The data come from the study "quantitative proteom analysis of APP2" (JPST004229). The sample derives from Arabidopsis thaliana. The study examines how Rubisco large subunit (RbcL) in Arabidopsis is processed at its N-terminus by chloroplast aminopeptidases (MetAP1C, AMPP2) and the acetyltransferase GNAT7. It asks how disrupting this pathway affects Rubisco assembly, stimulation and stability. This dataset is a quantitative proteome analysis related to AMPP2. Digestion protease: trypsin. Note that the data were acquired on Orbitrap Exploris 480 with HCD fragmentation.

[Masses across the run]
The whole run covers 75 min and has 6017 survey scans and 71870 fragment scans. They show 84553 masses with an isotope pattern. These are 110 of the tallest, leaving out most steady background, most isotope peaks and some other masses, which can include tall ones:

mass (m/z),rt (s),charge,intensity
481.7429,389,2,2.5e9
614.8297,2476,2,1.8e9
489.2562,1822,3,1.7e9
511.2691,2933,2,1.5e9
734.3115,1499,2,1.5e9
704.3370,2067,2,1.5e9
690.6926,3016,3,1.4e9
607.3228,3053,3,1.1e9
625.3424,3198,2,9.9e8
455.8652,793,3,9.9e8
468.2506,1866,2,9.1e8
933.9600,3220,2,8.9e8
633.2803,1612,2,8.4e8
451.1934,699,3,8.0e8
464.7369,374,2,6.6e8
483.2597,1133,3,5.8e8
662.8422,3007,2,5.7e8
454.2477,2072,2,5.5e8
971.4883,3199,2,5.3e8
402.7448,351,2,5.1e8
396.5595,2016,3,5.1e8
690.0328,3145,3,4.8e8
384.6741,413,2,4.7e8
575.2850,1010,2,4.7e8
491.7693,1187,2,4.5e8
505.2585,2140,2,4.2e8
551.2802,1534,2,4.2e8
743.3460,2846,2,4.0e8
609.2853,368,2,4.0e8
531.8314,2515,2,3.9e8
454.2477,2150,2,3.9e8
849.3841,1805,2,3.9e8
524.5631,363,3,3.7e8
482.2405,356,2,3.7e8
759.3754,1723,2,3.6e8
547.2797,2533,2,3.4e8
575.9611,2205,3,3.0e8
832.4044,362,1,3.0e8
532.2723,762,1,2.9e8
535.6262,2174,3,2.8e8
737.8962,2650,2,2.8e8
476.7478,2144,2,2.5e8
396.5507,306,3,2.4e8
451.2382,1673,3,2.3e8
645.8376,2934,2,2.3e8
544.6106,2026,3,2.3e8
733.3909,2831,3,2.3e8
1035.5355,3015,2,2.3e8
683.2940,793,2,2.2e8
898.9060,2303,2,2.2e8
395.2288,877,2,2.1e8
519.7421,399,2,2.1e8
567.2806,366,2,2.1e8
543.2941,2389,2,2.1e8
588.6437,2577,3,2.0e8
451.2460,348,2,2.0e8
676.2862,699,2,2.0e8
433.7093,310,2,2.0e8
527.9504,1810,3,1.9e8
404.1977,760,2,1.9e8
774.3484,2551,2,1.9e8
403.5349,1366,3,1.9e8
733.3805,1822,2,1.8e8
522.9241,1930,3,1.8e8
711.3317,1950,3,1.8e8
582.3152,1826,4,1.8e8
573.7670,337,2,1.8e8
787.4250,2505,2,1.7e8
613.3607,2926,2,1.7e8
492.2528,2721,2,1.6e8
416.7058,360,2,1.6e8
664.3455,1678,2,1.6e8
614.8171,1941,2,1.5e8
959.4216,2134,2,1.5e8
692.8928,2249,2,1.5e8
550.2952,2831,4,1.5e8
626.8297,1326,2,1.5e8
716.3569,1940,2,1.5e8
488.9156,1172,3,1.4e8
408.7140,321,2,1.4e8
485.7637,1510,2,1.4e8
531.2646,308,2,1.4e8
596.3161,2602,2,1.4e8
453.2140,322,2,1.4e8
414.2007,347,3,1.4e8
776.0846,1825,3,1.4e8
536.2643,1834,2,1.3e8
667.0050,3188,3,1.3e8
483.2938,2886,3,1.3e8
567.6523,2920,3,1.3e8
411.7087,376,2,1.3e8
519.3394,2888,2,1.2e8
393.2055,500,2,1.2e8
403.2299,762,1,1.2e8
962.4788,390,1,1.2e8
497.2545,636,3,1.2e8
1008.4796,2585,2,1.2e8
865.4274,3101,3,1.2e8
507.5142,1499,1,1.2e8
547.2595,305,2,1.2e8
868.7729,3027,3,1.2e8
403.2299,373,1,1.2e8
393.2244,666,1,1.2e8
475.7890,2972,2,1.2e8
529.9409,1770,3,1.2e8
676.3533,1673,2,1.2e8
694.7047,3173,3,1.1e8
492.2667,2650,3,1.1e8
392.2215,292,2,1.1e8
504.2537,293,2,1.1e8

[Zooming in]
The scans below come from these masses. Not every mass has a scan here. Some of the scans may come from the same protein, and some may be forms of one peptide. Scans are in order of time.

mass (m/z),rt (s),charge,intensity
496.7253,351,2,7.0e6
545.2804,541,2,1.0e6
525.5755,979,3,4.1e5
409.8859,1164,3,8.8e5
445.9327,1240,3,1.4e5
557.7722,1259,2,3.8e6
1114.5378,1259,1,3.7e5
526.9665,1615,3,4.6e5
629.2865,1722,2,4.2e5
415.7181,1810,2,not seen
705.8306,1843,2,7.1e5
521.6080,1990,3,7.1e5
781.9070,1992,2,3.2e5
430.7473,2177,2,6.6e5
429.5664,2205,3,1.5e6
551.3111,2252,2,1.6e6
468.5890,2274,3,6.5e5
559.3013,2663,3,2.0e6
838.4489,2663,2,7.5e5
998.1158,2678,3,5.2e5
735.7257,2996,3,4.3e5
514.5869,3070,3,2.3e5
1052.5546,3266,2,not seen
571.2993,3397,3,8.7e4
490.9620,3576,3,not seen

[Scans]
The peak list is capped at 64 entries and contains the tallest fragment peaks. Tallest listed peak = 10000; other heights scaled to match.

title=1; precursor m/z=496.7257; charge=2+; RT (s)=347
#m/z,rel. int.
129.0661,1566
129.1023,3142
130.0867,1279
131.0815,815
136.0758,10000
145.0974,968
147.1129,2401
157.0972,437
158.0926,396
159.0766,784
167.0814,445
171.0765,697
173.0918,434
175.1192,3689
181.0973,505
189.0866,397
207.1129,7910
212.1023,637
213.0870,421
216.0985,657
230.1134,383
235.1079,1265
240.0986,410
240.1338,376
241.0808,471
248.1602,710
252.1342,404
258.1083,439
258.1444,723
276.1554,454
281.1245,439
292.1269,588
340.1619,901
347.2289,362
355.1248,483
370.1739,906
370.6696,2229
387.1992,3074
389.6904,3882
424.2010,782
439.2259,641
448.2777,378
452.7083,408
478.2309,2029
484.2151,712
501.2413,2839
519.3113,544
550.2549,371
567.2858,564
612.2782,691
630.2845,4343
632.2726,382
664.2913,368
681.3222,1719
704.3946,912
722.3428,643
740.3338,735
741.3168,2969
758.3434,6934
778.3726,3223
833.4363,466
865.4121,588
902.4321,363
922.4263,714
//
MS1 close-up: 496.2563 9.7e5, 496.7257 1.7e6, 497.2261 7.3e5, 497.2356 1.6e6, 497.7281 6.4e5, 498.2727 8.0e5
Fragment annotation:
136.0758  imm Y
158.0926  y1-NH3
175.1192  y1
207.1129  a2
212.1023  NP internal
213.0870  PD internal
230.1134  QE-CO internal
235.1079  b2
240.0986  QE-H2O internal
258.1083  QE internal
292.1269  YQ internal
370.1739  y3-NH3
370.6696  y6-H2O^2
387.1992  y3
484.2151  y4-NH3
501.2413  y4
612.2782  y5-H2O
630.2845  y5
740.3338  y6-H2O
741.3168  y6-NH3
758.3434  y6
Best hit: AYQENPDR (confidence 0.99)
Protein: Cytosolic sulfotransferase 16 (SOT16, Q9C9D0) (or a close relative)
Likely also present: AGSPNQYEK (2+), giving b2 129.0661, y1 147.1129, b3 216.0985, y2 276.1554, y5 681.3222, y6 778.3726, y8 922.4263

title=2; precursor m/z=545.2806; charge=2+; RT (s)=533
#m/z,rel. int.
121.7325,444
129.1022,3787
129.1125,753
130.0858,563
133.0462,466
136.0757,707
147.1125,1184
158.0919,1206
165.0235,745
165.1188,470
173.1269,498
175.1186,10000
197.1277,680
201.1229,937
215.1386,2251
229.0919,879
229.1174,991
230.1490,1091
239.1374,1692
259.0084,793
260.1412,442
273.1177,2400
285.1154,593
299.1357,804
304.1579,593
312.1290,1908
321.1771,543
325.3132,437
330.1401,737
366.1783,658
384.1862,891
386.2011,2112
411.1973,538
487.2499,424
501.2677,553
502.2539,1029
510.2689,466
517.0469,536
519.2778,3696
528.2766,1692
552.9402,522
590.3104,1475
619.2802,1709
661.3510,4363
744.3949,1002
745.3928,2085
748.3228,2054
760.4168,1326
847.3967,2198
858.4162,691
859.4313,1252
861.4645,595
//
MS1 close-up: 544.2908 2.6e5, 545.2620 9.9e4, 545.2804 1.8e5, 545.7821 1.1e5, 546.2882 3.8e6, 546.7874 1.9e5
Fragment annotation:
129.1022  y1-H2O
130.0858  y1-NH3
147.1125  y1
229.0919  b3
273.1177  GNT internal
312.1290  b4-H2O
321.1771  y3
330.1401  b4
386.2011  NTVA internal
411.1973  b5-H2O
501.2677  y5-H2O
502.2539  y5-NH3
519.2778  y5
590.3104  y6
661.3510  y7
760.4168  y8
861.4645  y9
Best hit: GGNTVAAPTSSK (confidence 0.99)
Protein: Cytochrome b561 and DOMON domain-containing protein At5g35735 (At5g35735, Q9FKH6)

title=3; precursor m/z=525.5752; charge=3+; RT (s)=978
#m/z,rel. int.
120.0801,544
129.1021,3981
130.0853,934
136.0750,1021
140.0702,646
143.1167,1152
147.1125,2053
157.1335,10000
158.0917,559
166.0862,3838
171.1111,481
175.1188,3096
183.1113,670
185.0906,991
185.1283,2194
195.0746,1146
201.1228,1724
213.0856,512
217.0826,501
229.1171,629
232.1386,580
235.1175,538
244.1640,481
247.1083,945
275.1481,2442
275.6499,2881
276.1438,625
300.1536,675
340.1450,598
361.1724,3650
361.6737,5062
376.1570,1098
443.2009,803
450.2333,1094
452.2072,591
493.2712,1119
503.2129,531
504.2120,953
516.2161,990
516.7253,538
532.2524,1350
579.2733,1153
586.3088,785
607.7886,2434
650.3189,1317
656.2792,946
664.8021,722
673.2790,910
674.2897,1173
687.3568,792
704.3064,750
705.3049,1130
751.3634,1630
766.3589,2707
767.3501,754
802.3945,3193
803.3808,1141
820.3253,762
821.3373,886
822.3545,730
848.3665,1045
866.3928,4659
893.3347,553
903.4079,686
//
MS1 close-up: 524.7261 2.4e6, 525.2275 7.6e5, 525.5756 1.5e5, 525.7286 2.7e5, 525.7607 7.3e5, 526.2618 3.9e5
Fragment annotation:
158.0917  y1-NH3
175.1188  y1
183.1113  b2-CH4SO
232.1386  y2
247.1083  b2
443.2009  y9-H2O^2
452.2072  y9^2
493.2712  b5-CH4SO
532.2524  y6
607.7886  y12^2
656.2792  y13-NH3^2
664.8021  y13^2
766.3589  y8
903.4079  y9
Best hit: VM(+15.99)NPVDHPHGGGEGR (confidence 0.99)
Protein: Large ribosomal subunit protein uL2cz/uL2cy (rpl2-A, P56791)

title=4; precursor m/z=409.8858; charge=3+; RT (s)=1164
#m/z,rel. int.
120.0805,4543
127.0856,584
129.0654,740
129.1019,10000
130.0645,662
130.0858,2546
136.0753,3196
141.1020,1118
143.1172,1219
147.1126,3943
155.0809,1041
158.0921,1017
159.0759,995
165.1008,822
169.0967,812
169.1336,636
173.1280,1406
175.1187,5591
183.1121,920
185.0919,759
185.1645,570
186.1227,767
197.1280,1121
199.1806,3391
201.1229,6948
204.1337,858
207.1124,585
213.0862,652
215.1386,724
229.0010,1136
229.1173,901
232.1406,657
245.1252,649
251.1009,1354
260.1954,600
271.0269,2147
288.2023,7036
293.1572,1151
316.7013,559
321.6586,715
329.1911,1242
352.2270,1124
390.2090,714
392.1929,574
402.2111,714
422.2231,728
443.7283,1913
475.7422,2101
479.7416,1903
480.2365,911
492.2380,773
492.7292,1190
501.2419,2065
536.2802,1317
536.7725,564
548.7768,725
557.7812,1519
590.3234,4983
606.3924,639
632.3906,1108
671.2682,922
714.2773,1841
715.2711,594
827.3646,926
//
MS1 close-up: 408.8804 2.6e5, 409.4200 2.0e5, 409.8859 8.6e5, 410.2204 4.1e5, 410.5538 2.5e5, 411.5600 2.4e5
Fragment annotation: none made
Best hit: unknown

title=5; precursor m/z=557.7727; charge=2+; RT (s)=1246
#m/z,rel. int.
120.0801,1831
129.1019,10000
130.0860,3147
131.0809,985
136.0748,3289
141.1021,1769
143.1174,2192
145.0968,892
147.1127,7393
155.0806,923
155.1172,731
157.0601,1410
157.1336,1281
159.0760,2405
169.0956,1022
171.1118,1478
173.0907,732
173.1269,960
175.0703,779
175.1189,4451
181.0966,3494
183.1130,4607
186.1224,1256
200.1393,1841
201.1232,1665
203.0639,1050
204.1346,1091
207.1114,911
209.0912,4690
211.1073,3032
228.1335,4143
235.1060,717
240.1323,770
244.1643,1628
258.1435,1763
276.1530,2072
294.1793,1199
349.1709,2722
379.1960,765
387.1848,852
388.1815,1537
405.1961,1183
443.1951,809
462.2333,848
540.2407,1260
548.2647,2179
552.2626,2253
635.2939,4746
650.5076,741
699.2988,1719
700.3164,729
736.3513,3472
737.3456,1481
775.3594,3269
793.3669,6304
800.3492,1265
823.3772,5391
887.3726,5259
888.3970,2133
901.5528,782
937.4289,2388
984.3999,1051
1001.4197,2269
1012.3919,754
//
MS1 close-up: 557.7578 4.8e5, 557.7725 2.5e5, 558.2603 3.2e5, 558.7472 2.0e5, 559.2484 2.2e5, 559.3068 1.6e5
Fragment annotation:
129.1019  y1-H2O
130.0860  y1-NH3
147.1127  y1
181.0966  a2
209.0912  b2
294.1793  a3
349.1709  y3
379.1960  b4
388.1815  y8-H2O^2
462.2333  b5-H2O
548.2647  y5
635.2939  y6
736.3513  y7
775.3594  y8-H2O
793.3669  y8
Best hit: (-17.03)-QPIGTSAQSDK (confidence 0.99)
Protein: Aquaporin PIP1-1 (PIP1-1, P61837) (or a close relative)
Likely also present: LNSTM(+15.99)FEEK (2+), giving b2 228.1335, y2 276.1530, y3 405.1961, y4 552.2626, y5 699.2988, y6 800.3492, y7 887.3726, y8 1001.4197

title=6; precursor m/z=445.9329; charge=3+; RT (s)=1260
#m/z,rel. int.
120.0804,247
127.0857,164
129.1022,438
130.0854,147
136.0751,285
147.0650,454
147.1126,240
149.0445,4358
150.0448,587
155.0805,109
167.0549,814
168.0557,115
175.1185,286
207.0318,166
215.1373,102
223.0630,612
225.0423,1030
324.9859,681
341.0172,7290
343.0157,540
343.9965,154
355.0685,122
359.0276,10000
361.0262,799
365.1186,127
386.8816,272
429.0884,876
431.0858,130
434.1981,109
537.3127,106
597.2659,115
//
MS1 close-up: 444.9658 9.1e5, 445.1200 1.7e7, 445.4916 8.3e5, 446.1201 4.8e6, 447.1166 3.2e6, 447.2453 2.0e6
Fragment annotation: none made
Best hit: unidentified

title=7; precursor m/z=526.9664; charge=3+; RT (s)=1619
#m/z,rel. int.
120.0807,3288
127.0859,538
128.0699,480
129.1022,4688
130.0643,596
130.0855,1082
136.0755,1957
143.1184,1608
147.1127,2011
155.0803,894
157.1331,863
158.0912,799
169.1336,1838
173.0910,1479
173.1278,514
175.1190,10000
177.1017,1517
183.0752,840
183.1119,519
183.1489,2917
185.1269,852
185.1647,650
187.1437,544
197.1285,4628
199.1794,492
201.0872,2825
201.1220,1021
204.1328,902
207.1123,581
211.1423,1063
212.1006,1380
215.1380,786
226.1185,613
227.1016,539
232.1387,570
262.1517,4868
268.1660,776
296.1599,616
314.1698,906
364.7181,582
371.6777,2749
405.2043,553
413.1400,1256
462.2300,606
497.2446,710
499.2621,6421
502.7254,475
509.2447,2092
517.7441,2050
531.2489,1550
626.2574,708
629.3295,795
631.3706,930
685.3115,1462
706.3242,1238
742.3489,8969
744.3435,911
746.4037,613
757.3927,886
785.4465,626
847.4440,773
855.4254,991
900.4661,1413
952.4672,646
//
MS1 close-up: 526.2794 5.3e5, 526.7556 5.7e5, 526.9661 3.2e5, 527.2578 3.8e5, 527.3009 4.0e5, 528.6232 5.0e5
Fragment annotation:
129.1022  b2^2
158.0912  y1-NH3
175.1190  y1
364.7181  y6^2
405.2043  y3
631.3706  y5
785.4465  y7
900.4661  y8
Best hit: KKPEPVDGPLLTER (confidence 0.99)
Protein: ABC transporter F family member 3 (ABCF3, Q8H0V6)

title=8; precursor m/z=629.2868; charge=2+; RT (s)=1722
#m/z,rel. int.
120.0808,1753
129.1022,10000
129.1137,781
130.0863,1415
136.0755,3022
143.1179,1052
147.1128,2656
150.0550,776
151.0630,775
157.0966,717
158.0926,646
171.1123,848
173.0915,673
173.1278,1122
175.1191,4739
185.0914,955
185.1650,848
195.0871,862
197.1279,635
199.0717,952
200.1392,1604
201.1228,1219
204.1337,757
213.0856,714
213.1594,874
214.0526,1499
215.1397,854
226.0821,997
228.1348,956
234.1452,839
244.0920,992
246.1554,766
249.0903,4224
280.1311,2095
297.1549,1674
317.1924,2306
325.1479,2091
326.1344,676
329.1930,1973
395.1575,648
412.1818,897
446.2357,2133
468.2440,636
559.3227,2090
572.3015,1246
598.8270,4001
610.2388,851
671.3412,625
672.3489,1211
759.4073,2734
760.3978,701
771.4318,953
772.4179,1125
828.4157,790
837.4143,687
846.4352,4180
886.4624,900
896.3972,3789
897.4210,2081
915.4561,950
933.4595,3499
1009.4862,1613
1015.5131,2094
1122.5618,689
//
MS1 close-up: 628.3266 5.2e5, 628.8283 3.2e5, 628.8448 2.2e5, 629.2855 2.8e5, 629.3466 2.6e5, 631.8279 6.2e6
Fragment annotation:
120.0808  imm F
129.1022  y1-H2O
130.0863  y1-NH3
147.1128  y1
185.0914  b2-CH4SO
234.1452  y2
249.0903  b2
468.2440  y4
896.3972  y8
1009.4862  y9
Best hit: TM(+15.99)LPESDSFSK (confidence 0.99)
Protein: Alpha-L-fucosidase 3 (FXG1, Q9FXE5)

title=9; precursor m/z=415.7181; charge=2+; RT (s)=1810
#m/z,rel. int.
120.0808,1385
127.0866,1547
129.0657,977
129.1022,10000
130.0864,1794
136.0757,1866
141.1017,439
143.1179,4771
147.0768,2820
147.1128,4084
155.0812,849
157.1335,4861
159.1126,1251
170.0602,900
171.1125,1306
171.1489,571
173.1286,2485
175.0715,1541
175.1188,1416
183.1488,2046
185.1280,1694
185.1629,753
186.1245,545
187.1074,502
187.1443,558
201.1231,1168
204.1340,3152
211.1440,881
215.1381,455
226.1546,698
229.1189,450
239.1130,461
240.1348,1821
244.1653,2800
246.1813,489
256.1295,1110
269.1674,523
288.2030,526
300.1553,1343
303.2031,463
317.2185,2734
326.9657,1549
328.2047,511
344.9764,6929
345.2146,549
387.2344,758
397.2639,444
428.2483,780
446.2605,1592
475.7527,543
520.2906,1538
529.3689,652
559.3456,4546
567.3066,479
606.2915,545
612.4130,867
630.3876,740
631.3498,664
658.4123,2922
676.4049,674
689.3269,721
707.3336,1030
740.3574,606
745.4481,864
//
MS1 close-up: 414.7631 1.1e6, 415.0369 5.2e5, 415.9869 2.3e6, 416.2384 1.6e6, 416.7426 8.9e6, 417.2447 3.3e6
Fragment annotation: none made
Best hit: no confident match

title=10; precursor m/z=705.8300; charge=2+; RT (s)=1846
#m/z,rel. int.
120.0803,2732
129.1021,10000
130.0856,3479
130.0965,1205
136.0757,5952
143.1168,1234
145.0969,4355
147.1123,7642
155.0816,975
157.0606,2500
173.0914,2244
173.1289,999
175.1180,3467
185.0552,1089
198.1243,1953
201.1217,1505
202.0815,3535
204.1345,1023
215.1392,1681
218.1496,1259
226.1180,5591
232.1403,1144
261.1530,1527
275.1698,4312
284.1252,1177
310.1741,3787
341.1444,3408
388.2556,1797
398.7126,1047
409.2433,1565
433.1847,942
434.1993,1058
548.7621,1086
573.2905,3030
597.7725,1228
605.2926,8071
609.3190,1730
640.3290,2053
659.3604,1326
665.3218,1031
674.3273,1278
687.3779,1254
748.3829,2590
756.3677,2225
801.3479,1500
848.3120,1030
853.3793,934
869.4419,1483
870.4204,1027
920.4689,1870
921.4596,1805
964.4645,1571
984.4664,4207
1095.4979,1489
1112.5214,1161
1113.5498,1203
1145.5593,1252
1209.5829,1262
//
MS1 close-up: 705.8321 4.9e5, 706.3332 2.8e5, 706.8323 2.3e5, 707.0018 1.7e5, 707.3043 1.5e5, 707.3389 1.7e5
Fragment annotation:
129.1021  y1-H2O
130.0856  y1-NH3
136.0757  imm Y
147.1123  y1
185.0552  b2-NH3
202.0815  b2
310.1741  y2
341.1444  PQD internal
409.2433  y3
573.2905  y10-CH4SO^2
605.2926  y10^2
609.3190  y5
869.4419  y7
920.4689  y8-CH4SO
984.4664  y8
1095.4979  y9-NH3
1112.5214  y9
1209.5829  y10
Best hit: SNPQDIM(+15.99)AEVYK (confidence 0.99)
Protein: Cathepsin B-like protease 3 (CATHB3, Q94K85)

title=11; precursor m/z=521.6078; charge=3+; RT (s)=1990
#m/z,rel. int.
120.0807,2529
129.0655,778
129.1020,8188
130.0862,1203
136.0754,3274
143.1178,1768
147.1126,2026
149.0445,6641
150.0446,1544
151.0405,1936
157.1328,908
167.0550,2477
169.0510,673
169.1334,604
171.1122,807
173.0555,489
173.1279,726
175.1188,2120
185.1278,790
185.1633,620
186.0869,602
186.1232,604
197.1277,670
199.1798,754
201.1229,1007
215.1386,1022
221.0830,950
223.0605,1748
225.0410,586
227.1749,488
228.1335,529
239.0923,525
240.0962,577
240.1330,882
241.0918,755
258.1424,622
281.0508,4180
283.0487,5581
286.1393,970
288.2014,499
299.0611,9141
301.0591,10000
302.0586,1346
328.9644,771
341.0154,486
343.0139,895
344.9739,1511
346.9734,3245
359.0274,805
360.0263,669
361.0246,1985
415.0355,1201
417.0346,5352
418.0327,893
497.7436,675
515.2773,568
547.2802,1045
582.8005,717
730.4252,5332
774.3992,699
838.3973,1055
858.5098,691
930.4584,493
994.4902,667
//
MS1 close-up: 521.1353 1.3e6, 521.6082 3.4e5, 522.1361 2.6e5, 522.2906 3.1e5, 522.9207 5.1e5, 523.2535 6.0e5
Fragment annotation:
129.1020  y1-H2O
130.0862  y1-NH3
147.1126  y1
173.0555  b2
201.1229  y2-NH3
258.1424  a3
286.1393  b3
497.7436  y9^2
547.2802  y10^2
582.8005  y11^2
774.3992  y7-CH4SO
838.3973  y7
994.4902  y9
Best hit: GDILAVGVTEKDM(+15.99)AK (confidence 0.90)
Protein: Leucine aminopeptidase 2, chloroplastic (LAP2, Q944P7) (or a close relative)

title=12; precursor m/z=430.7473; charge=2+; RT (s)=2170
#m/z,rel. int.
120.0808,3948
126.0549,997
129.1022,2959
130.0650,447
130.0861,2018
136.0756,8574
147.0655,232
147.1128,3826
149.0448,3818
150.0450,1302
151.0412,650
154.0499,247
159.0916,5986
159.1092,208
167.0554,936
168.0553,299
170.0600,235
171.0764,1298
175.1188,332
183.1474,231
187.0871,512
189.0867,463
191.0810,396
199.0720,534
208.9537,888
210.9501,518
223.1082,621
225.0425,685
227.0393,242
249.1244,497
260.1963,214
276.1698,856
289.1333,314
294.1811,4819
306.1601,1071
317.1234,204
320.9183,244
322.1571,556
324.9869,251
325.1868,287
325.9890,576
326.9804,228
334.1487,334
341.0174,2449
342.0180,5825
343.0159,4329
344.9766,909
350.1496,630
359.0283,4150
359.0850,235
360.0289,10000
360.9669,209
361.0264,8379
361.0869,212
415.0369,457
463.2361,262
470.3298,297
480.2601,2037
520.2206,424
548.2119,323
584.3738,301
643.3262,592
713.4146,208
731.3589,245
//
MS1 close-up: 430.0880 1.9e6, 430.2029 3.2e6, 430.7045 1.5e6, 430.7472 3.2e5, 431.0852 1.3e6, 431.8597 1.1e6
Fragment annotation:
120.0808  imm F
129.1022  y1-H2O
130.0861  y1-NH3
147.1128  y1
249.1244  a2
260.1963  y2
470.3298  y4
584.3738  y5
713.4146  y6
Best hit: FENPILK (confidence 0.90)
Protein: Leucine aminopeptidase 2, chloroplastic (LAP2, Q944P7) (or a close relative)

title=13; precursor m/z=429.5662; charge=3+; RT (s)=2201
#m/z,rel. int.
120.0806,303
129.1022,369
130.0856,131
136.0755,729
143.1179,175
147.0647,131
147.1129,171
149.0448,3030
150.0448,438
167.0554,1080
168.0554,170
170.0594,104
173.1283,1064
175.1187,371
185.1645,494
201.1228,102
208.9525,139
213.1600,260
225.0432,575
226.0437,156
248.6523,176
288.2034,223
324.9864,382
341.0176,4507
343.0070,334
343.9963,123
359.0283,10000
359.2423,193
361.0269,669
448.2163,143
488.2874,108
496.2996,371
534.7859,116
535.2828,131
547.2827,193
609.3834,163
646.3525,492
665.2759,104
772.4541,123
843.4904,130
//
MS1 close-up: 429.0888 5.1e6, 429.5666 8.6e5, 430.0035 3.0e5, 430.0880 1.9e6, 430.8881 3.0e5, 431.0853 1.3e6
Fragment annotation:
136.0755  imm Y
173.1283  a2
175.1187  y1
201.1228  b2
248.6523  y4^2
288.2034  y2
359.2423  y3
496.2996  y4
534.7859  y9-H2O^2
535.2828  y9-NH3^2
609.3834  y5
772.4541  y6
843.4904  y7
Best hit: SIQDAYIHAIR (confidence 0.90)
Protein: Phospholipase D alpha 1 (PLDALPHA1, Q38882) (or a close relative)

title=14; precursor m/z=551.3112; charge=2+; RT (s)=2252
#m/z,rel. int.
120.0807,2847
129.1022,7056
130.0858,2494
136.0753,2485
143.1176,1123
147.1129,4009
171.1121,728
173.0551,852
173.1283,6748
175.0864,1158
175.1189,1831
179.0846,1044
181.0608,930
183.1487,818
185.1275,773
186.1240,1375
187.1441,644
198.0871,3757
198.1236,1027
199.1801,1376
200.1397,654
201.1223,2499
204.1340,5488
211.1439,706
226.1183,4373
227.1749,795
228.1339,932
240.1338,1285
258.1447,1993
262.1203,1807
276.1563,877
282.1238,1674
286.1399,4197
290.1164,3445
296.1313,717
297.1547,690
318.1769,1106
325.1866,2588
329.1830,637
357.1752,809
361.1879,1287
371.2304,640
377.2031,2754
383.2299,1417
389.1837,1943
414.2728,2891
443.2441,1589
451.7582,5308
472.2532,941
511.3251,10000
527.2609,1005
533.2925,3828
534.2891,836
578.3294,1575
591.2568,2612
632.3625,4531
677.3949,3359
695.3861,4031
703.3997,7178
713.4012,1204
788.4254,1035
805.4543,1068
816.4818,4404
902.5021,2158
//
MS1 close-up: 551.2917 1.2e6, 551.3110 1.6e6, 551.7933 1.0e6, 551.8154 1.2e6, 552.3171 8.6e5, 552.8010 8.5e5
Relative to scan 11, this peptide measures about 461.19 Da lighter. The peaks in common include that scan's b2, b3 and y1. Shifted by that mass: scan 11's y7 to 377.2031 (y3 here), y9 to 533.2925 (y5 here).
Fragment annotation:
129.1022  y1-H2O
130.0858  y1-NH3
147.1129  y1
173.0551  b2
228.1339  AVG internal
258.1447  a3
276.1563  y2
286.1399  b3
377.2031  y3
533.2925  y5
632.3625  y6
703.3997  y7
816.4818  y8
Best hit: GDILAVGVTEK (confidence 0.99)
Protein: Leucine aminopeptidase 2, chloroplastic (LAP2, Q944P7) (or a close relative)

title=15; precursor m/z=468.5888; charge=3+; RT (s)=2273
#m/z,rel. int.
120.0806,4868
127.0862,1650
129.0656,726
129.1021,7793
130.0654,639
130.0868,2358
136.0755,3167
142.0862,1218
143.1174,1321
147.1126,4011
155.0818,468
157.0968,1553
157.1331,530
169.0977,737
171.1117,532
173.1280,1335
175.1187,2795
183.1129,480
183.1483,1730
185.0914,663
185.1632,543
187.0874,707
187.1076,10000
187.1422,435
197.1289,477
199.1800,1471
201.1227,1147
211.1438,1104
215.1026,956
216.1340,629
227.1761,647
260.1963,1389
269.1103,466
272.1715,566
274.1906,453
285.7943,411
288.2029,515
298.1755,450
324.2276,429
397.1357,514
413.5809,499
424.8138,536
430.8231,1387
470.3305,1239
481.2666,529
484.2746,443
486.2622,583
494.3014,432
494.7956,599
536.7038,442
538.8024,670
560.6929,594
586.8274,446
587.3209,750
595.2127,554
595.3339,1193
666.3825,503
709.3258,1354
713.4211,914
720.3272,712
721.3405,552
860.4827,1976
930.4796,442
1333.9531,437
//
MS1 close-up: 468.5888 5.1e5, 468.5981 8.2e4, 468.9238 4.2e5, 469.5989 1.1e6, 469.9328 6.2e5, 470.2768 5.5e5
Compared with scan 12, this peptide measures about 543.26 Da heavier. Shared peaks include scan 12's y1, y2, y4 and y6.
Fragment annotation:
120.0806  imm F
129.1021  y1-H2O
130.0868  y1-NH3
147.1126  y1
187.1076  a2
187.1422  y3^2
215.1026  b2
260.1963  y2
324.2276  PIL internal
470.3305  y4
494.7956  y8^2
586.8274  y10-NH3^2
595.3339  y10^2
713.4211  y6
860.4827  y7
Best hit: DVNSKFENPILK (confidence 0.99)
Protein: Leucine aminopeptidase 2, chloroplastic (LAP2, Q944P7)

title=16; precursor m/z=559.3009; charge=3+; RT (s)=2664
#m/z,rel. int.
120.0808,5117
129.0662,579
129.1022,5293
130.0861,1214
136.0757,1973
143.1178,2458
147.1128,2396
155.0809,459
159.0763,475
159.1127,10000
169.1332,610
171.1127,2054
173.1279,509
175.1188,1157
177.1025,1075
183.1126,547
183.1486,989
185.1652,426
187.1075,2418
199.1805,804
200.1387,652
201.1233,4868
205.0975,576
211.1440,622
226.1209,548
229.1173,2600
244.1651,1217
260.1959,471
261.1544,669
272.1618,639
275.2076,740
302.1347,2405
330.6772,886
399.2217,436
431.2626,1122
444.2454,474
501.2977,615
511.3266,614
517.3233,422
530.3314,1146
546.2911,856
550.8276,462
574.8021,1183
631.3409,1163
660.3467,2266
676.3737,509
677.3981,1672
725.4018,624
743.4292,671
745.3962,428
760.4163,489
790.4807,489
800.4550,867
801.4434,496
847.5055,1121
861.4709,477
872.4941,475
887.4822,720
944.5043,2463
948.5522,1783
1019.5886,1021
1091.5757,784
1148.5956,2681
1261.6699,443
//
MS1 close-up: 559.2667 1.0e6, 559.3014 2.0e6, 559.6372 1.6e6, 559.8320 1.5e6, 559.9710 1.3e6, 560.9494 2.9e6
Fragment annotation:
120.0808  imm F
129.1022  y1-H2O
130.0861  y1-NH3
147.1128  y1
155.0809  GP internal
159.1127  a2
177.1025  GF-CO internal
187.1075  b2
201.1233  DI-CO internal
205.0975  GF internal
229.1173  DI internal
275.2076  y2
302.1347  b3
399.2217  DIIG internal
444.2454  y8^2
546.2911  y10^2
574.8021  y11^2
631.3409  y12^2
743.4292  y6
745.3962  y14^2
800.4550  y7
887.4822  y8
944.5043  y9
1091.5757  y10
1148.5956  y11
1261.6699  y12
Best hit: SVDIIGFGSGPELEKK (confidence 0.99)
Protein: Leucine aminopeptidase 2, chloroplastic (LAP2, Q944P7)
Likely also present: VATGLFVGLNK (2+), giving b2 171.1127, y2 261.1544, b3 272.1618, y4 431.2626, y5 530.3314, y6 677.3981, y7 790.4807, y8 847.5055, y9 948.5522, y10 1019.5886

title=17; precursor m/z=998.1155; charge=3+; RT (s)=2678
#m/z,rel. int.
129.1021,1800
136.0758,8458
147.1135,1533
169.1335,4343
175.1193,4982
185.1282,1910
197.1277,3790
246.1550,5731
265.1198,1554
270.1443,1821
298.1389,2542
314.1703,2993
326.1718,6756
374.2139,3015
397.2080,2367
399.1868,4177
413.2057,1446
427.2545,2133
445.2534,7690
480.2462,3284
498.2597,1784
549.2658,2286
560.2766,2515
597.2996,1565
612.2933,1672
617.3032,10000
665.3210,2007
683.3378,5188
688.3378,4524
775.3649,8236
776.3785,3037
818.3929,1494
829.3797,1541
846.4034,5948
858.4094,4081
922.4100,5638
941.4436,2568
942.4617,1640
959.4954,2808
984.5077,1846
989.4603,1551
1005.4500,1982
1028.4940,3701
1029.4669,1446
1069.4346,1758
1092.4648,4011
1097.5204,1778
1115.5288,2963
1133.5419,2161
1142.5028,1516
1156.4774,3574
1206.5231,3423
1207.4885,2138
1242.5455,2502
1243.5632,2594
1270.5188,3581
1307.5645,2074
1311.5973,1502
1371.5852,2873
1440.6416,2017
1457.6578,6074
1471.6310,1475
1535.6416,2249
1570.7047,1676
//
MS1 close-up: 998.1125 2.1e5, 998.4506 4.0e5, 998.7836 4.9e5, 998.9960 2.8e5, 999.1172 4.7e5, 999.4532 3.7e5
Fragment annotation:
136.0758  imm Y
169.1335  PV-CO internal
175.1193  y1
197.1277  PV internal
246.1550  y2
265.1198  YT internal
270.1443  b3
298.1389  PAE internal
326.1718  PVE internal
374.2139  y3
397.2080  PAEV internal
399.1868  b4
413.2057  SPVE internal
445.2534  y4
480.2462  b5-H2O
498.2597  b5
560.2766  y5
612.2933  b6
617.3032  y6
665.3210  b7-H2O
683.3378  b7
688.3378  y7
775.3649  y8
829.3797  b8-NH3
846.4034  b8
858.4094  y9-CH4SO
922.4100  y9
942.4617  b9-NH3
959.4954  b9
1005.4500  y10-CH4SO
1028.4940  b10-H2O
1069.4346  y10
1115.5288  b11-H2O
1133.5419  b11
1156.4774  y11
1206.5231  y12-CH4SO
1270.5188  y12
1307.5645  y13-CH4SO
1371.5852  y13
Best hit: TPAEVNAYLSSPVEYTNSM(+15.99)M(+15.99)SAGDAQAR (confidence 0.99)
Protein: Ubiquitin-activating enzyme E1 1 (UBA1, P93028)

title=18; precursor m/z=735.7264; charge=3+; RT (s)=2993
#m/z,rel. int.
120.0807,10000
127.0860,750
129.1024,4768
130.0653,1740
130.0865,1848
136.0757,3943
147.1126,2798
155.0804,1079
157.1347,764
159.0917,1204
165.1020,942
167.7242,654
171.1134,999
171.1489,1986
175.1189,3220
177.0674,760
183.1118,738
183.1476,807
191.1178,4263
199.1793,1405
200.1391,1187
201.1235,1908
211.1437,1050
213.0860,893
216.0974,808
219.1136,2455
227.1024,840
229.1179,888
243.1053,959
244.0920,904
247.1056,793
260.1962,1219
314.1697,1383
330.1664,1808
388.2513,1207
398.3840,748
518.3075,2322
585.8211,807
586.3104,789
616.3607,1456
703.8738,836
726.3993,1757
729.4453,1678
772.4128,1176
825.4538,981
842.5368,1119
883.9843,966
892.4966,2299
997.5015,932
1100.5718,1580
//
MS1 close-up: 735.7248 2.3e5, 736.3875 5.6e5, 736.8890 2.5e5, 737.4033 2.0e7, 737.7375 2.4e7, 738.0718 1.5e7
Fragment annotation:
120.0807  imm F
129.1024  y1-H2O
130.0865  y1-NH3
147.1126  y1
191.1178  a2
219.1136  b2
260.1962  y2
388.2513  y3
616.3607  y5
729.4453  y6
842.5368  y7
883.9843  y15-NH3^2
892.4966  y15^2
Best hit: AFSDPPKTEQNFLILDQLK as its M+1 isotope (confidence 0.90)
Protein: Sister chromatid cohesion protein PDS5 homolog A (PDS5A, B6EUB3)

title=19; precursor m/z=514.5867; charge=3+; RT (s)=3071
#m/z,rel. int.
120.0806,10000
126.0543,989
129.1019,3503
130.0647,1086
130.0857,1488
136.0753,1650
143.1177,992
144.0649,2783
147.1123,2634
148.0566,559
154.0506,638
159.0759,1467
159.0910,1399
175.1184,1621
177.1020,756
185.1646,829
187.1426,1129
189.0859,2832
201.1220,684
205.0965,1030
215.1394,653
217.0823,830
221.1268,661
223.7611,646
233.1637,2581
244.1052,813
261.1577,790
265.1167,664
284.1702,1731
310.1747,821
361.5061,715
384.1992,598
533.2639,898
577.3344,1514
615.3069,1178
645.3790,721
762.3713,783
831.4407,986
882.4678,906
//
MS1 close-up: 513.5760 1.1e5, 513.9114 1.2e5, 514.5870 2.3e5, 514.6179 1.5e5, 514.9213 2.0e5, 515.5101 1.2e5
Fragment annotation:
120.0806  imm F
129.1019  y1-H2O
130.0857  y1-NH3
147.1123  y1
159.0910  imm W
189.0859  a2
201.1220  IS internal
217.0823  b2
233.1637  FI-CO internal
261.1577  FI internal
284.1702  y2
533.2639  y8^2
645.3790  y5
831.4407  y6
Best hit: DTFISM(+15.99)WTFLHK (confidence 0.99)
Protein: Cytosolic sulfotransferase 16 (SOT16, Q9C9D0) (or a close relative)

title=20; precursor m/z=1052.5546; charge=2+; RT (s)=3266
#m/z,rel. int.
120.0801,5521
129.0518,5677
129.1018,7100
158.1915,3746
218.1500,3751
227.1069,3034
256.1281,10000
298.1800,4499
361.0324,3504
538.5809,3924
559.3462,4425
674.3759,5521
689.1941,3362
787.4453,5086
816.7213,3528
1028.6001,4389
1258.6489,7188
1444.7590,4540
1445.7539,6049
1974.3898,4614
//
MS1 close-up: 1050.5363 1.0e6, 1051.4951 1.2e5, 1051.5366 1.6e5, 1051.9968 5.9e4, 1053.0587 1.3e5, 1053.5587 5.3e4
Fragment annotation:
129.1018  y1-H2O
218.1500  y2
256.1281  b3-H2O
559.3462  y5
674.3759  y6
787.4453  y7
1028.6001  y10
1258.6489  y12
1444.7590  y14
1445.7539  y14 M+1
Best hit: ATTLTTASVDDAAVIDDLIAK (confidence 0.90)
Protein: Ubiquitin-activating enzyme E1 1 (UBA1, P93028)

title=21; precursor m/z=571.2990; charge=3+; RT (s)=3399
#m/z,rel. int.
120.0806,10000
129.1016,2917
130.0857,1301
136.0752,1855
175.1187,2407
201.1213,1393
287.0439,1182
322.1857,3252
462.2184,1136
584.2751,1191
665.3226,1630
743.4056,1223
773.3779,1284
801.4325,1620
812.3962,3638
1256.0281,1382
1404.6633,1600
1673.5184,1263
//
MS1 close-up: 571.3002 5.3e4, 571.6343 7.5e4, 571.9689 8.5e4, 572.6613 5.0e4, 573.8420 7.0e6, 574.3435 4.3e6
Fragment annotation:
120.0806  imm F
175.1187  y1
322.1857  y2
665.3226  y5
801.4325  b7
812.3962  y6
Best hit: KPPSPFFVFLDDFR (confidence 0.90)
Protein: High mobility group B protein 5 (HMGB5, O49597)

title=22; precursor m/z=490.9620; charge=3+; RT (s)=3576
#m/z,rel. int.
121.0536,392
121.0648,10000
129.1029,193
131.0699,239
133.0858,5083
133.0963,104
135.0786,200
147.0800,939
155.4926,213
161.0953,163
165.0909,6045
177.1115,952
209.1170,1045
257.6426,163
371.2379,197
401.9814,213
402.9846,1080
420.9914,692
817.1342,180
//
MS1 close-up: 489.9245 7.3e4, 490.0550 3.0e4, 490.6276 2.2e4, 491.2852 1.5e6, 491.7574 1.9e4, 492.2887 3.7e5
Fragment annotation: none made
Best hit: unidentified

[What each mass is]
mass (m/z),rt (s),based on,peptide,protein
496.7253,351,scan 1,AYQENPDR,SOT16 (or a close relative)
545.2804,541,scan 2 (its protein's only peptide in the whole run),GGNTVAAPTSSK,At5g35735 (rests on one peptide)
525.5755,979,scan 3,VM(+15.99)NPVDHPHGGGEGR,rpl2-A
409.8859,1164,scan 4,unassigned,-
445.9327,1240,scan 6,unassigned,-
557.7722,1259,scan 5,(-17.03)-QPIGTSAQSDK,PIP1-1 (or a close relative)
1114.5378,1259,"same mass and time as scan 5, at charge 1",(-17.03)-QPIGTSAQSDK,PIP1-1 (or a close relative)
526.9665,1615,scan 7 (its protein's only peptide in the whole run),KKPEPVDGPLLTER,ABCF3 (rests on one peptide)
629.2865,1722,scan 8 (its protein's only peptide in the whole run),TM(+15.99)LPESDSFSK,FXG1 (rests on one peptide)
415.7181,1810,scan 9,unassigned,-
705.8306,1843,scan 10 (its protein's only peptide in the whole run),SNPQDIM(+15.99)AEVYK,CATHB3 (rests on one peptide)
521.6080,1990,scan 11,GDILAVGVTEKDM(+15.99)AK,LAP2 (or a close relative)
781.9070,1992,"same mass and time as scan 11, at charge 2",GDILAVGVTEKDM(+15.99)AK,LAP2 (or a close relative)
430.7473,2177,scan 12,FENPILK,LAP2 (or a close relative)
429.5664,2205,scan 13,SIQDAYIHAIR,PLDALPHA1 (or a close relative)
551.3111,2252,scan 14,GDILAVGVTEK,LAP2 (or a close relative)
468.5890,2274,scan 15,DVNSKFENPILK,LAP2
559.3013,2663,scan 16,SVDIIGFGSGPELEKK,LAP2
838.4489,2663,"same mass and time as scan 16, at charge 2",SVDIIGFGSGPELEKK,LAP2
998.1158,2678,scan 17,TPAEVNAYLSSPVEYTNSM(+15.99)M(+15.99)SAGDAQAR,UBA1
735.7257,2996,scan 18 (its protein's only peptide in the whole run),AFSDPPKTEQNFLILDQLK as its M+1 isotope,PDS5A (rests on one peptide)
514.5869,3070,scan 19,DTFISM(+15.99)WTFLHK,SOT16 (or a close relative)
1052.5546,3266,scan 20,ATTLTTASVDDAAVIDDLIAK,UBA1
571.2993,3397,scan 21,KPPSPFFVFLDDFR,HMGB5
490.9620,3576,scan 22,unassigned,-

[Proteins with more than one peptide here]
- Scans 1 and 19: 2 peptides of Cytosolic sulfotransferase 16 (SOT16, Q9C9D0). These scans cover residues 169-180 and 218-225 of its 338 residues. Each could also come from a close relative.
- Scans 11, 12, 14, 15 and 16: 5 peptides of Leucine aminopeptidase 2, chloroplastic (LAP2, Q944P7). These scans cover residues 93-119 and 239-254 of its 583 residues. 3 of the peptides could also come from a close relative.
- Scans 17 and 20: 2 peptides of Ubiquitin-activating enzyme E1 1 (UBA1, P93028). These scans cover residues 683-710 and 841-861 of its 1080 residues.